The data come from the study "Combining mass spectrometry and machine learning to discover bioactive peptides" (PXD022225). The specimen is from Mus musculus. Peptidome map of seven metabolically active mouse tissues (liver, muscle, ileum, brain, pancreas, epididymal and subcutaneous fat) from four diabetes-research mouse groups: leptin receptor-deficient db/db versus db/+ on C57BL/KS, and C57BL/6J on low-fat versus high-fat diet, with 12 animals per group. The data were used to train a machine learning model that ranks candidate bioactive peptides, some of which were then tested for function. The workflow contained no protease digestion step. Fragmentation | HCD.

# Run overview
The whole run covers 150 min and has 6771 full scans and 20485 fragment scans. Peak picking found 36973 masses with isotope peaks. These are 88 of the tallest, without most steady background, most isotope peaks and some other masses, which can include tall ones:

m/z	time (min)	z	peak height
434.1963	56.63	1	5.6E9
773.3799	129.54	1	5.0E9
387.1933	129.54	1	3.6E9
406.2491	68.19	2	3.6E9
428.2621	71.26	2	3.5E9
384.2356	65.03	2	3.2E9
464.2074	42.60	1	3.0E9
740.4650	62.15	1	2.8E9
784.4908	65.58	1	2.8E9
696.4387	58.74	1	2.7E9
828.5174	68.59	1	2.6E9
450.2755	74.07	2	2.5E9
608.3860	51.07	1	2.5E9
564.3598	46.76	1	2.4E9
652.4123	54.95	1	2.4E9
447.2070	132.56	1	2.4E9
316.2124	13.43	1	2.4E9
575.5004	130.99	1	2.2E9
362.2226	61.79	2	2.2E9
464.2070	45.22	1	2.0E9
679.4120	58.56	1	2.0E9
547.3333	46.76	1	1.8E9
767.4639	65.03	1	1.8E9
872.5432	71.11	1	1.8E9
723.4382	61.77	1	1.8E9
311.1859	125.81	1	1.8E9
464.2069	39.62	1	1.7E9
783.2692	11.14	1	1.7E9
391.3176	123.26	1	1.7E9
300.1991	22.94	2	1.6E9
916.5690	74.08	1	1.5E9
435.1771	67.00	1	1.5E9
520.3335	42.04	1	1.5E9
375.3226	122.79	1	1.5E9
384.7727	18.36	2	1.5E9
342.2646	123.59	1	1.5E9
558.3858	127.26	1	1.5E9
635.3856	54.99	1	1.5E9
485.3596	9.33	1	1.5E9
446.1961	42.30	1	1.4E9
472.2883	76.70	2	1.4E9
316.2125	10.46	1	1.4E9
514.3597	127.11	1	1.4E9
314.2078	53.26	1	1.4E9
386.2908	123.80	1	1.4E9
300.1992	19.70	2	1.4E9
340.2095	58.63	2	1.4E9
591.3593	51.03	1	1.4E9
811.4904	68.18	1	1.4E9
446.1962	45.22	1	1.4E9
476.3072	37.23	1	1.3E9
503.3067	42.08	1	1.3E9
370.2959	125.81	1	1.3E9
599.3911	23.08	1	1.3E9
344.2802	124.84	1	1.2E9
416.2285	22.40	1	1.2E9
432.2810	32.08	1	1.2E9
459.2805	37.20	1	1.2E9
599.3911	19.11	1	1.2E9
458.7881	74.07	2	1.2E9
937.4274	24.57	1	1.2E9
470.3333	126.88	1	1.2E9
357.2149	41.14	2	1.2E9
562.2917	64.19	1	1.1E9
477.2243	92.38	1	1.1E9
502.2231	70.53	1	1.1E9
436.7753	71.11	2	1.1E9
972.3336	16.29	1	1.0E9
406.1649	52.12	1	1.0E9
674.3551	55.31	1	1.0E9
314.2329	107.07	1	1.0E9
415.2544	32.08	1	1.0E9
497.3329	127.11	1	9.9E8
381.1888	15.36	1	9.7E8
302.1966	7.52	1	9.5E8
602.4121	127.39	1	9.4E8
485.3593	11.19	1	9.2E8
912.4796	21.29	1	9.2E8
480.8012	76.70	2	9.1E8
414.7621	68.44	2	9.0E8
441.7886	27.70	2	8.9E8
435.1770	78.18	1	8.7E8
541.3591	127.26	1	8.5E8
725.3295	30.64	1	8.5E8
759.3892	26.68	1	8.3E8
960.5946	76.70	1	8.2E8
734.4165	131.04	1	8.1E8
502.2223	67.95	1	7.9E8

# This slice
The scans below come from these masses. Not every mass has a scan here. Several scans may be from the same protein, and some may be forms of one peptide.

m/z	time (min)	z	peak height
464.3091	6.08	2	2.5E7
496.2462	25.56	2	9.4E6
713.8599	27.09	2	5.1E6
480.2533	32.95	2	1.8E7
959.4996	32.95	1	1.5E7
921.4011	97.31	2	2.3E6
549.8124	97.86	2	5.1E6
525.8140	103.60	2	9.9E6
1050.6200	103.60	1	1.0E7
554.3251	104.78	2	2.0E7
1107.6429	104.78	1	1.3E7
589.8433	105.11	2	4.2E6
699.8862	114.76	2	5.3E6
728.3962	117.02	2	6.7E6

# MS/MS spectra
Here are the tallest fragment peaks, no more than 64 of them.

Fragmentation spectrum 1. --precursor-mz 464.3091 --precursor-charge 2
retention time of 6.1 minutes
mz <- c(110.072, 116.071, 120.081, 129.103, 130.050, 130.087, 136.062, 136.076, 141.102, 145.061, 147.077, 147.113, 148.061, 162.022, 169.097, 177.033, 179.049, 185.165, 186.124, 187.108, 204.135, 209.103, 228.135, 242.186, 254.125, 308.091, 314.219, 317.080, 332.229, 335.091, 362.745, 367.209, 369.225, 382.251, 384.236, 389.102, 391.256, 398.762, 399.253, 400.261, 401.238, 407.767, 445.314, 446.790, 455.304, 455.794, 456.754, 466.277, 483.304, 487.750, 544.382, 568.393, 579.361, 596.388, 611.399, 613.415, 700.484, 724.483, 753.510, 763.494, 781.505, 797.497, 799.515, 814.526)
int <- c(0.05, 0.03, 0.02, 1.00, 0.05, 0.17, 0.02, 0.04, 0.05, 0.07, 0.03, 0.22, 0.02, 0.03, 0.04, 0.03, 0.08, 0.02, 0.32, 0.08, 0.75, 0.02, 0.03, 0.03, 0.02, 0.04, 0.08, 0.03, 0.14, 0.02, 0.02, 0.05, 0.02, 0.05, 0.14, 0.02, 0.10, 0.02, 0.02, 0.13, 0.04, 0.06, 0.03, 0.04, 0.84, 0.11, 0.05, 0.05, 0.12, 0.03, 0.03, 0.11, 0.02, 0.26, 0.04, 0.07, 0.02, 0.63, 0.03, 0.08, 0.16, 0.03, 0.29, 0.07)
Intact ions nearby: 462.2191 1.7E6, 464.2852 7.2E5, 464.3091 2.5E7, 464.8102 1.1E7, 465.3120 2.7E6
First choice: INRVIKGK
Est. probability: 99%
Explained peaks: y1-18 129.103; y1-17 130.087; y1 147.113; y2-18 186.124; y2-17 187.108; y2 204.135; b2 228.135; internal IK 242.186; y3-18 314.219; y3 332.229; b6^2 362.745; b3-17 367.209; b7-18^2 382.251; b3 384.236; b7^2 391.256; y7-17^2 399.253; y7^2 407.767; y4 445.314; prec-18^2 455.304; prec-17^2 455.794; b4-17 466.277; b4 483.304; y5 544.382; a5 568.393; b5-17 579.361; b5 596.388; y6 700.484; b6 724.483; a7 753.510; b7-18 763.494; b7 781.505; y7-17 797.497; y7 814.526

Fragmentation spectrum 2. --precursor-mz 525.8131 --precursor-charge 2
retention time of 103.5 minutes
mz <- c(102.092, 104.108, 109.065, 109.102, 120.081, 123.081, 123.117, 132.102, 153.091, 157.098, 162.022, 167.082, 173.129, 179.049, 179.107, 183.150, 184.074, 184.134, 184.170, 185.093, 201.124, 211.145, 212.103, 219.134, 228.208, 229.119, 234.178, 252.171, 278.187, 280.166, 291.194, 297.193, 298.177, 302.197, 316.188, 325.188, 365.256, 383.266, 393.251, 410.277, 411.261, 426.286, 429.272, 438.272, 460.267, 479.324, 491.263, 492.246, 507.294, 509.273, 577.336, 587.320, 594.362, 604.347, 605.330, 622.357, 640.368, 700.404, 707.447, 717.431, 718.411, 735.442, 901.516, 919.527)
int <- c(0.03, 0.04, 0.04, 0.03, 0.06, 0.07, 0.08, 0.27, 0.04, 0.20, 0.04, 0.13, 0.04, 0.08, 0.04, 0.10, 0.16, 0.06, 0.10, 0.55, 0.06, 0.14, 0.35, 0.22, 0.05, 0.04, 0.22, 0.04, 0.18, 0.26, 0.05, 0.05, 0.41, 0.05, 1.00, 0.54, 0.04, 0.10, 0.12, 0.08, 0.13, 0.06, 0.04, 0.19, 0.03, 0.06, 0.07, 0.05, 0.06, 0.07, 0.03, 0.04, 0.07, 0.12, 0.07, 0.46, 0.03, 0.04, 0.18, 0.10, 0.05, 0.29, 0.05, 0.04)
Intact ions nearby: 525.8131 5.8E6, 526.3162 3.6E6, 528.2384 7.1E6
First choice: LPSLPNLPSL
Est. probability: 98%
Explained peaks: y1 132.102; internal PS-28 157.098; internal PS-18 167.082; a2 183.150; internal PS 185.093; y2-18 201.124; b2 211.145; internal PN 212.103; y2 219.134; b3-18 280.166; b3 298.177; y3 316.188; internal LPN 325.188; a4 383.266; b4-18 393.251; b4 411.261; y4 429.272; internal LPNL 438.272; internal PSLPN 509.273; a6 594.362; b6-18 604.347; b6-17 605.330; b6 622.357; y6 640.368; a7 707.447; b7-18 717.431; b7-17 718.411; b7 735.442; b9-18 901.516; b9 919.527

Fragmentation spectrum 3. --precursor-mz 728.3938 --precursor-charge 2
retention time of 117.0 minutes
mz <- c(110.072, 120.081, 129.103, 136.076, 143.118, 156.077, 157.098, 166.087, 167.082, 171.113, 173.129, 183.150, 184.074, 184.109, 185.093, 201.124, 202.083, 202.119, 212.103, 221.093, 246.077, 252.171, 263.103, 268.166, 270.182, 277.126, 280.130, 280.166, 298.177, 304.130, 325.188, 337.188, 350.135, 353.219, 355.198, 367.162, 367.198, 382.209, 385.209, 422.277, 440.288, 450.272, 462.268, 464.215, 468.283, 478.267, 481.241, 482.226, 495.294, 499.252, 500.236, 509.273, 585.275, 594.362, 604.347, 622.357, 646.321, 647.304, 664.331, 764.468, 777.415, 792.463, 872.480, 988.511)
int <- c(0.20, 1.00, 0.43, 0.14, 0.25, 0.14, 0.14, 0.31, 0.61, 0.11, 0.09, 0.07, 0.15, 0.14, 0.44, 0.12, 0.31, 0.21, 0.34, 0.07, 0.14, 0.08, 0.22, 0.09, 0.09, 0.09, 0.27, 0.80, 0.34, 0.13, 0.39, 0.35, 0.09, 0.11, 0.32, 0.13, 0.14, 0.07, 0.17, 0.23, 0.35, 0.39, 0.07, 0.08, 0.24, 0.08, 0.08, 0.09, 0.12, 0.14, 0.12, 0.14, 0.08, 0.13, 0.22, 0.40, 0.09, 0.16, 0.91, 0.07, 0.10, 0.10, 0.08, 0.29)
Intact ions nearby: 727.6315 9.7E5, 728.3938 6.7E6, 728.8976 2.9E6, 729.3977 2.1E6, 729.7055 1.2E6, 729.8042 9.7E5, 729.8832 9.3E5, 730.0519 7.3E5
First choice: GLPSLPNLPSLSNF
Est. probability: 99%
Explained peaks: immonium F 120.081; a2 143.118; y1 166.087; b2 171.113; y2-17 263.103; b3 268.166; y2 280.130; internal LPS-18 280.166; internal LPS 298.177; internal LPN 325.188; b4-18 337.188; y3-17 350.135; b4 355.198; y3 367.162; internal PSLS 385.209; a5 440.288; b5-18 450.272; b5 468.283; internal PSLSN 499.252; internal PSLPN 509.273; internal PSLPNL 622.357; y6-18 646.321; y6-17 647.304; y6 664.331; a8 764.468; y7 777.415; b8 792.463; y9 988.511

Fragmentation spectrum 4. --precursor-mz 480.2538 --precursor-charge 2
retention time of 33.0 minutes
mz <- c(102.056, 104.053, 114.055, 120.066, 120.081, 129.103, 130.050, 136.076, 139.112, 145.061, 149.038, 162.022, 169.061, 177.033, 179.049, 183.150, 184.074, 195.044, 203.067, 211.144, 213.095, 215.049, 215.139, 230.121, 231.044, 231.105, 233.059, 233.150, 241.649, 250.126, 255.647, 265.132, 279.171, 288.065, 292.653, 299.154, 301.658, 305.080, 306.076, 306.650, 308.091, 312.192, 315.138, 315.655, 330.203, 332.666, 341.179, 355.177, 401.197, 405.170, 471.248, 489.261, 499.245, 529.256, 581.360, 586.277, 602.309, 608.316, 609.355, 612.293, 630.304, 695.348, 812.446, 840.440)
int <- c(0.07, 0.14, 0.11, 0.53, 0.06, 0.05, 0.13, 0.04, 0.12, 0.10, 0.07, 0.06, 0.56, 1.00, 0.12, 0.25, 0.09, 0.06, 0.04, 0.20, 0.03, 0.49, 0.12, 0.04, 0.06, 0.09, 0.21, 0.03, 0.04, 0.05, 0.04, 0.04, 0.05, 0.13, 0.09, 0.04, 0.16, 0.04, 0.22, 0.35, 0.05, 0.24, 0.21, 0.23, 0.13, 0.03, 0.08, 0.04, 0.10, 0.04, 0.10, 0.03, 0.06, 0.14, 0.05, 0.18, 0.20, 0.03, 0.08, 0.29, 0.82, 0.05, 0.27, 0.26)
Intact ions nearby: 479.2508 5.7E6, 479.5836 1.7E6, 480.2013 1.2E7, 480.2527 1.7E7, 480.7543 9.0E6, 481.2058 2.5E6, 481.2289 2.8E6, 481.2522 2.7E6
First choice: (ac)-AMRQTPLT
Est. probability: 99%
Explained peaks: y1-18 102.056; immonium M 104.053; b1 114.055; y1 120.066; y2-18 215.139; y2 233.150; b4^2 265.132; b5-18^2 306.650; y3-18 312.192; b5^2 315.655; y3 330.203; b6-18^2 355.177; b3 401.197; prec-18^2 471.248; b4 529.256; a5 602.309; b5-18 612.293; b5 630.304; a7 812.446; b7 840.440

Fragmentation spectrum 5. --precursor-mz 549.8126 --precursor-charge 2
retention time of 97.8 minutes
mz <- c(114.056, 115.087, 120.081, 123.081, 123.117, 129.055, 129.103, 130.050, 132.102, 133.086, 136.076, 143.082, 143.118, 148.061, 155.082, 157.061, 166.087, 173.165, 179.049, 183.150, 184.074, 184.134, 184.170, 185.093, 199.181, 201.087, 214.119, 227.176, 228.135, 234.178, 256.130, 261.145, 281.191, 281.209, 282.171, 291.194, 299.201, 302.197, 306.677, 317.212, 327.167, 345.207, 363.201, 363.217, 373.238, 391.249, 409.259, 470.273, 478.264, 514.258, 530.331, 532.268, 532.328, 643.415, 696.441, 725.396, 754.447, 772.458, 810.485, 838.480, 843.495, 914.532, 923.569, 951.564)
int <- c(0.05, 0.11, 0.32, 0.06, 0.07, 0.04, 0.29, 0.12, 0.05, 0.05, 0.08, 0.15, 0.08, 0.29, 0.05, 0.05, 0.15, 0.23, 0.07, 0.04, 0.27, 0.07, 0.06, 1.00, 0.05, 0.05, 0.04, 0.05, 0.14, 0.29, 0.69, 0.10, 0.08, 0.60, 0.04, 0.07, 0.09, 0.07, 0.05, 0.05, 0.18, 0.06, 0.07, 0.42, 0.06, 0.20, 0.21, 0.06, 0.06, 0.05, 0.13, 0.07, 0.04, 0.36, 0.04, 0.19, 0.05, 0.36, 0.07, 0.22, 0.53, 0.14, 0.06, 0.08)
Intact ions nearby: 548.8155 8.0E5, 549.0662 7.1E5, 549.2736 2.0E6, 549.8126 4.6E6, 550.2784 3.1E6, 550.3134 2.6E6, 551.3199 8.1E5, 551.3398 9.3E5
First choice: (ac)-AAAAELRLLE
Est. probability: 99%
Explained peaks: b1 114.056; internal AA-28 115.087; y1-18 130.050; internal AA 143.082; y1 148.061; b2 185.093; internal LL-28 199.181; internal AE 201.087; internal AAA 214.119; internal LL 227.176; a3 228.135; b3 256.130; y2 261.145; b4 327.167; b7^2 363.201; internal AELR 470.273; y4 530.331; y5 643.415; b7 725.396; y6-18 754.447; y6 772.458; a8 810.485; b8 838.480; y7 843.495; y8 914.532; a9 923.569; b9 951.564

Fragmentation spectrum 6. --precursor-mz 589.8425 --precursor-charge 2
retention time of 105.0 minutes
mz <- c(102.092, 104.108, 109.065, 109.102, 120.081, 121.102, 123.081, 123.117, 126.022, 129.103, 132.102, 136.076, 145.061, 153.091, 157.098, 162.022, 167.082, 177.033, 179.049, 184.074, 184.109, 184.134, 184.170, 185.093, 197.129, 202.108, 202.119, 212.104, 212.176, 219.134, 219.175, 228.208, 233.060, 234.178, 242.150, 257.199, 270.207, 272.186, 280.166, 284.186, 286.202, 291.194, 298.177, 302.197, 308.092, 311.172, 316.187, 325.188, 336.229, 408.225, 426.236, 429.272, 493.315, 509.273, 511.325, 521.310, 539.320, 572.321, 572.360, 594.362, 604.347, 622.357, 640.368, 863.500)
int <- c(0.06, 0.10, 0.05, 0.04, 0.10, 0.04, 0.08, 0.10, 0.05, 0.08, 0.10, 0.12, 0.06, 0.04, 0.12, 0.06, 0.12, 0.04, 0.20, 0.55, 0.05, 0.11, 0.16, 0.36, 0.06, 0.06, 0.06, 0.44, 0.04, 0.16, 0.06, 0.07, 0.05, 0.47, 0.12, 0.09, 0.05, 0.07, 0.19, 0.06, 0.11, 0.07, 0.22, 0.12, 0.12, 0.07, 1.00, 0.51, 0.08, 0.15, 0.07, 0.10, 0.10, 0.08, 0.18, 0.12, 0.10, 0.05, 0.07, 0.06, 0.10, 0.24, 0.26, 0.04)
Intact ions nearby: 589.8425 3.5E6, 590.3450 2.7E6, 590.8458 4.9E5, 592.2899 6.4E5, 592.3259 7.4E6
Relative to scan 2, this peptide measures about 128.06 Da heavier. Recurring here: that scan's y1, y2, y3, y4 and y6. Moved by the same mass: scan 2's b3 to 426.236 (b5 here), b4 to 539.320 (b6 here), b7 to 863.500 (b9 here).
First choice: AGLPSLPNLPSL
Est. probability: 99%
Explained peaks: y1 132.102; y2 219.134; b3 242.150; y3-18 298.177; y3 316.187; internal LPN 325.188; b5-18 408.225; b5 426.236; y4 429.272; internal PSLPN 509.273; a6 511.325; b6-18 521.310; b6 539.320; y6-18 622.357; y6 640.368; b9 863.500

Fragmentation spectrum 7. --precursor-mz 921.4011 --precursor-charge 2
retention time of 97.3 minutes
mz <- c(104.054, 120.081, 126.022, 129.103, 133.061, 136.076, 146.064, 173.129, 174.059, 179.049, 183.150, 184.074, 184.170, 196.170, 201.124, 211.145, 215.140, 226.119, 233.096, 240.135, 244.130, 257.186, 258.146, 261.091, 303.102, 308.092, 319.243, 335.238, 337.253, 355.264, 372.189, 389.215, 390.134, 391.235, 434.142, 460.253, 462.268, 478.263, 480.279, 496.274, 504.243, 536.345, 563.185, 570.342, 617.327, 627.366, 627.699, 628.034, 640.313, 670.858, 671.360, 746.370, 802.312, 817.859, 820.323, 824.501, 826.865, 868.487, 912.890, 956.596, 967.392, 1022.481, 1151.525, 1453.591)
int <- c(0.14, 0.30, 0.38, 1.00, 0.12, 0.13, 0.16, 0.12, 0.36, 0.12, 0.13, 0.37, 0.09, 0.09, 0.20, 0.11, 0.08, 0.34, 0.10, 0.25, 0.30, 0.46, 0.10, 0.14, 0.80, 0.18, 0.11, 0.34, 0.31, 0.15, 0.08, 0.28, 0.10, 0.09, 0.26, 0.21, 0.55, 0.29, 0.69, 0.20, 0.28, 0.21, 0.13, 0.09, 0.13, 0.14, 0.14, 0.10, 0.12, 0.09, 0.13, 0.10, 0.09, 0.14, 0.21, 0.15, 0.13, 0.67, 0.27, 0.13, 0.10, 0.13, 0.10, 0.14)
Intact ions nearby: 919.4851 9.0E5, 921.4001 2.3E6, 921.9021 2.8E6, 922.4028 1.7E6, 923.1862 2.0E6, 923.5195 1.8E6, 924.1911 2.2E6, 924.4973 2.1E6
First choice: (ac)-MEMEKEFEEIDKAGN
Est. probability: 99%
Explained peaks: immonium M 104.054; immonium F 120.081; y1 133.061; a1 146.064; b1 174.059; b2 303.102; y4-17 372.189; y4 389.215; internal EME 390.134; b3 434.142; y5 504.243; b4 563.185; y6 617.327; y11^2 640.313; y7 746.370; b6-18 802.312; b13-18^2 817.859; b6 820.323; b13^2 826.865; prec-17^2 912.890; b7 967.392; y9 1022.481; y10 1151.525; b11 1453.591

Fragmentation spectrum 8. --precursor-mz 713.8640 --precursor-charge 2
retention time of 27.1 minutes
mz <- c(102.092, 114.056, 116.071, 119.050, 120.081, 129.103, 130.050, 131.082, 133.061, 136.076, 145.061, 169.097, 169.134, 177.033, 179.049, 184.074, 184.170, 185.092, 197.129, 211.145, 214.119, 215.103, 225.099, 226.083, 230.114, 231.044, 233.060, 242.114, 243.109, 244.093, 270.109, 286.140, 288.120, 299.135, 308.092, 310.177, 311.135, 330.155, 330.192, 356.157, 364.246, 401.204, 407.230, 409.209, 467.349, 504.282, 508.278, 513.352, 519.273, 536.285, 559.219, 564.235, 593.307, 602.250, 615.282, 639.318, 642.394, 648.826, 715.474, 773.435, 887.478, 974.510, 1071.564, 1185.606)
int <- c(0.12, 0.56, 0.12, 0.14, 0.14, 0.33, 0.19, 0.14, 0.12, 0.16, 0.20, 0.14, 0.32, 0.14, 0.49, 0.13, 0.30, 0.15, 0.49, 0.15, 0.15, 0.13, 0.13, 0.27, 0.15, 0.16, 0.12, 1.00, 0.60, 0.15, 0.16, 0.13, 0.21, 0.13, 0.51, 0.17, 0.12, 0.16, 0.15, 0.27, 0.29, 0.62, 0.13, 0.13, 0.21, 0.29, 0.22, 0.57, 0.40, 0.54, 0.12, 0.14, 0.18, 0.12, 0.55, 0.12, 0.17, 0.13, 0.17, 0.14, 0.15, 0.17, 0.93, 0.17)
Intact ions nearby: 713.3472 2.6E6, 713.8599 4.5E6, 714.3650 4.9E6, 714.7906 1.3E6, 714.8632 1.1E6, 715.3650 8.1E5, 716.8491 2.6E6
First choice: (ac)-AQNPSNMEPLRK
Est. probability: 90%
Explained peaks: b1 114.056; y1-18 129.103; a2 214.119; b2 242.114; internal NPS 299.135; b3 356.157; y4 513.352; y9^2 536.285; internal PSNME 559.219; y10^2 593.307; y5 642.394; y11-17^2 648.826; y6 773.435; y7 887.478; y8 974.510; y9 1071.564; y10 1185.606

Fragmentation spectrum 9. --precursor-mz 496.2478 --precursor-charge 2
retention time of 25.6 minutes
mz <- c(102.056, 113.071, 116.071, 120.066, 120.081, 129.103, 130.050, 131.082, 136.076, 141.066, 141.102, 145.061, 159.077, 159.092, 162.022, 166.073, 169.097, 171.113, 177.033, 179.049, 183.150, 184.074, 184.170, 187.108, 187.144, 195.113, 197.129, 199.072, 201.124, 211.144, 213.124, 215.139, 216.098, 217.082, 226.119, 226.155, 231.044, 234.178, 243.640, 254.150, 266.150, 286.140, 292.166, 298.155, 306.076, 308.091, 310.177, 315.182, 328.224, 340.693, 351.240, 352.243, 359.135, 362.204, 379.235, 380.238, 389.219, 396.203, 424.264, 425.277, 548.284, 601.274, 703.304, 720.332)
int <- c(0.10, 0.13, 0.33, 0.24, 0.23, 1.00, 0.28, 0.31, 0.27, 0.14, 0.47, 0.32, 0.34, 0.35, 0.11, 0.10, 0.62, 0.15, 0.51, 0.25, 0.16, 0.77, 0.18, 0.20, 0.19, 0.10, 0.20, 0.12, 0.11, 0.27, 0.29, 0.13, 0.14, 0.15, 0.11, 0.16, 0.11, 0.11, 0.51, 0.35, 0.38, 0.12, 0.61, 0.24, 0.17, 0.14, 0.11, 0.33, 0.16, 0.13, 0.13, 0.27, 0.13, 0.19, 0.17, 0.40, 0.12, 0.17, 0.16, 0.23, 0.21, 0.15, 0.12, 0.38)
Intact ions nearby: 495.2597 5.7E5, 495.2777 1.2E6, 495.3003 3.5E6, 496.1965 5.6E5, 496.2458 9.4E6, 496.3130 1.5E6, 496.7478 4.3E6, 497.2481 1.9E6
First choice: GTIGDWKNT
Est. probability: 99%
Explained peaks: y1-18 102.056; y1 120.066; a2 131.082; b2-18 141.066; b2 159.077; immonium W 159.092; y2-18 216.098; y2-17 217.082; b3-18 254.150; y3 362.204; y4 548.284; y6-17 703.304; y6 720.332

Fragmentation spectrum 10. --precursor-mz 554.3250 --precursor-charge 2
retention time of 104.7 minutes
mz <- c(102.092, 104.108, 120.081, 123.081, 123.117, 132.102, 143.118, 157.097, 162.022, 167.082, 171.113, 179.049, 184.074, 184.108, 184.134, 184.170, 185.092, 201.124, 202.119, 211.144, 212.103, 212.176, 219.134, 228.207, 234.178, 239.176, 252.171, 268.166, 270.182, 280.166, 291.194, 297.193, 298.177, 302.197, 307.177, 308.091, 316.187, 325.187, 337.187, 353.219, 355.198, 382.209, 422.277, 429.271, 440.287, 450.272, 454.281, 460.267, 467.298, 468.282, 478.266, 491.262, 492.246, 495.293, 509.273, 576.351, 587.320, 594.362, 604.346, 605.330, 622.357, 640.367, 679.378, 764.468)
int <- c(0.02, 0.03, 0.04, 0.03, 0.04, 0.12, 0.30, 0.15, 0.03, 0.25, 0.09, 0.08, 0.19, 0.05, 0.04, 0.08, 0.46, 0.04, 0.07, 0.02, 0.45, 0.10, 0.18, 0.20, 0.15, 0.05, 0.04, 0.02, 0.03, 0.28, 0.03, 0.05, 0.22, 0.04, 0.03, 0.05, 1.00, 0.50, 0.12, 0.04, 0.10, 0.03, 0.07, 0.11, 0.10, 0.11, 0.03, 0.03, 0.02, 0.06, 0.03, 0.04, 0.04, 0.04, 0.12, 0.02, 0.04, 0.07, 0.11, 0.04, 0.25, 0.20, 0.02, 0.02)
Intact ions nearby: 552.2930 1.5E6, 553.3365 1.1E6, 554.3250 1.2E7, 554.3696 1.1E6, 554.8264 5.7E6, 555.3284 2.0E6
Compared with scan 2, the neutral mass is about 57.02 Da heavier. Recurring here: that scan's y1, y2, y3, y4 and y6. Shifted by that mass: scan 2's b2 to 268.166 (b3 here), b3 to 355.198 (b4 here), b4 to 468.282 (b5 here), b6 to 679.378 (b7 here).
First choice: GLPSLPNLPSL
Est. probability: 99%
Explained peaks: y1 132.102; a2 143.118; b2 171.113; y2-18 201.124; y2 219.134; b3 268.166; y3-18 298.177; y3 316.187; internal LPN 325.187; b4-18 337.187; b4 355.198; y4 429.271; a5 440.287; b5-18 450.272; b5 468.282; internal PSLPN 509.273; y6-18 622.357; y6 640.367; b7 679.378

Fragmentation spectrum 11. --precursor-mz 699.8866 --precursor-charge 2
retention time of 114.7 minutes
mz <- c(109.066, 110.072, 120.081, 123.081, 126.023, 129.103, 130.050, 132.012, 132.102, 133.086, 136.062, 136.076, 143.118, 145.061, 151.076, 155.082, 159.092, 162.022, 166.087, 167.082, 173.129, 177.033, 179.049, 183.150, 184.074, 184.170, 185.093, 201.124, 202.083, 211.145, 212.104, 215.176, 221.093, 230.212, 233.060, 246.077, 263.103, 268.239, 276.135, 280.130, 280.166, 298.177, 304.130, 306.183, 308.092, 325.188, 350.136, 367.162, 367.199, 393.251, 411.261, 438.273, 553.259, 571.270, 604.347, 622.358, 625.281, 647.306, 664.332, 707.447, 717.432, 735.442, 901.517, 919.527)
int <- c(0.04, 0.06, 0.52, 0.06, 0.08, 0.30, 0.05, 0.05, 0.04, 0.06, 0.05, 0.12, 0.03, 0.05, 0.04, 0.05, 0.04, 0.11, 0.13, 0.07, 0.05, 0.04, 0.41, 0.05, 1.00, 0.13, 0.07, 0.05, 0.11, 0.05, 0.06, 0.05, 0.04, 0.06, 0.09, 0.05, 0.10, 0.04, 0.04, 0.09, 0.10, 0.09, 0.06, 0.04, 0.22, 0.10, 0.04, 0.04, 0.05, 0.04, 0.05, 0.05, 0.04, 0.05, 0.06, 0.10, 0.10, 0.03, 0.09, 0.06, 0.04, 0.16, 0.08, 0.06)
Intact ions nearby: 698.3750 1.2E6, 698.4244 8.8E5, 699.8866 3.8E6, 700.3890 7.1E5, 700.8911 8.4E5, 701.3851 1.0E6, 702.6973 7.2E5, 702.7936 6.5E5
Against scan 3, this peptide measures about 57.01 Da lighter. Recurring here: that scan's y1, y2, y3 and y6. Moved by the same mass: scan 3's b3 to 211.145 (b2 here), b4 to 298.177 (b3 here), b5 to 411.261 (b4 here), b8 to 735.442 (b7 here).
First choice: LPSLPNLPSLSNF
Est. probability: 99%
Explained peaks: immonium F 120.081; y1 166.087; a2 183.150; b2 211.145; y2-17 263.103; y2 280.130; b3-18 280.166; b3 298.177; internal LPN 325.188; y3-17 350.136; y3 367.162; b4-18 393.251; b4 411.261; internal LPNL 438.273; b6-18 604.347; b6 622.358; y6-17 647.306; y6 664.332; a7 707.447; b7-18 717.432; b7 735.442; b9-18 901.517; b9 919.527

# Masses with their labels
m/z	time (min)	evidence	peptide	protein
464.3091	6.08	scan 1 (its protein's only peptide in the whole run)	INRVIKGK	Mcptl (rests on one peptide)
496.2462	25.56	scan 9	GTIGDWKNT	Sulfotransferase (Q9R1S5)
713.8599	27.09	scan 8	(ac)-AQNPSNMEPLRK	Sulfotransferase (Q9R1S5)
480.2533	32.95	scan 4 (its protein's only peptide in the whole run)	(ac)-AMRQTPLT	Strap (rests on one peptide)
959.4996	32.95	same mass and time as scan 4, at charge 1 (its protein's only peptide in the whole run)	(ac)-AMRQTPLT	Strap (rests on one peptide)
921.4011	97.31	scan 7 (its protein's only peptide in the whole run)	(ac)-MEMEKEFEEIDKAGN	Ptpn1 (rests on one peptide)
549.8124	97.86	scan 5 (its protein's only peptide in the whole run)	(ac)-AAAAELRLLE	Eef1e1 (rests on one peptide)
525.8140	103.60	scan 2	LPSLPNLPSL	Gorasp2
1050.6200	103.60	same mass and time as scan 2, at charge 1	LPSLPNLPSL	Gorasp2
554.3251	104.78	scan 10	GLPSLPNLPSL	Gorasp2
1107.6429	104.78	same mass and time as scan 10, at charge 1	GLPSLPNLPSL	Gorasp2
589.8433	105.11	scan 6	AGLPSLPNLPSL	Gorasp2
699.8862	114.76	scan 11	LPSLPNLPSLSNF	Gorasp2
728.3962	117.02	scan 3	GLPSLPNLPSLSNF	Gorasp2

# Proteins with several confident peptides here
- Scans 2, 3, 6, 10 and 11: 5 peptides of Golgi reassembly-stacking protein 2 (Gorasp2, Q99JX3). These scans cover residues 310-324 of its 451 residues.
- Scans 8 and 9: 2 peptides of Sulfotransferase (Q9R1S5). These scans cover residues 2-13 and 262-270 of its 298 residues.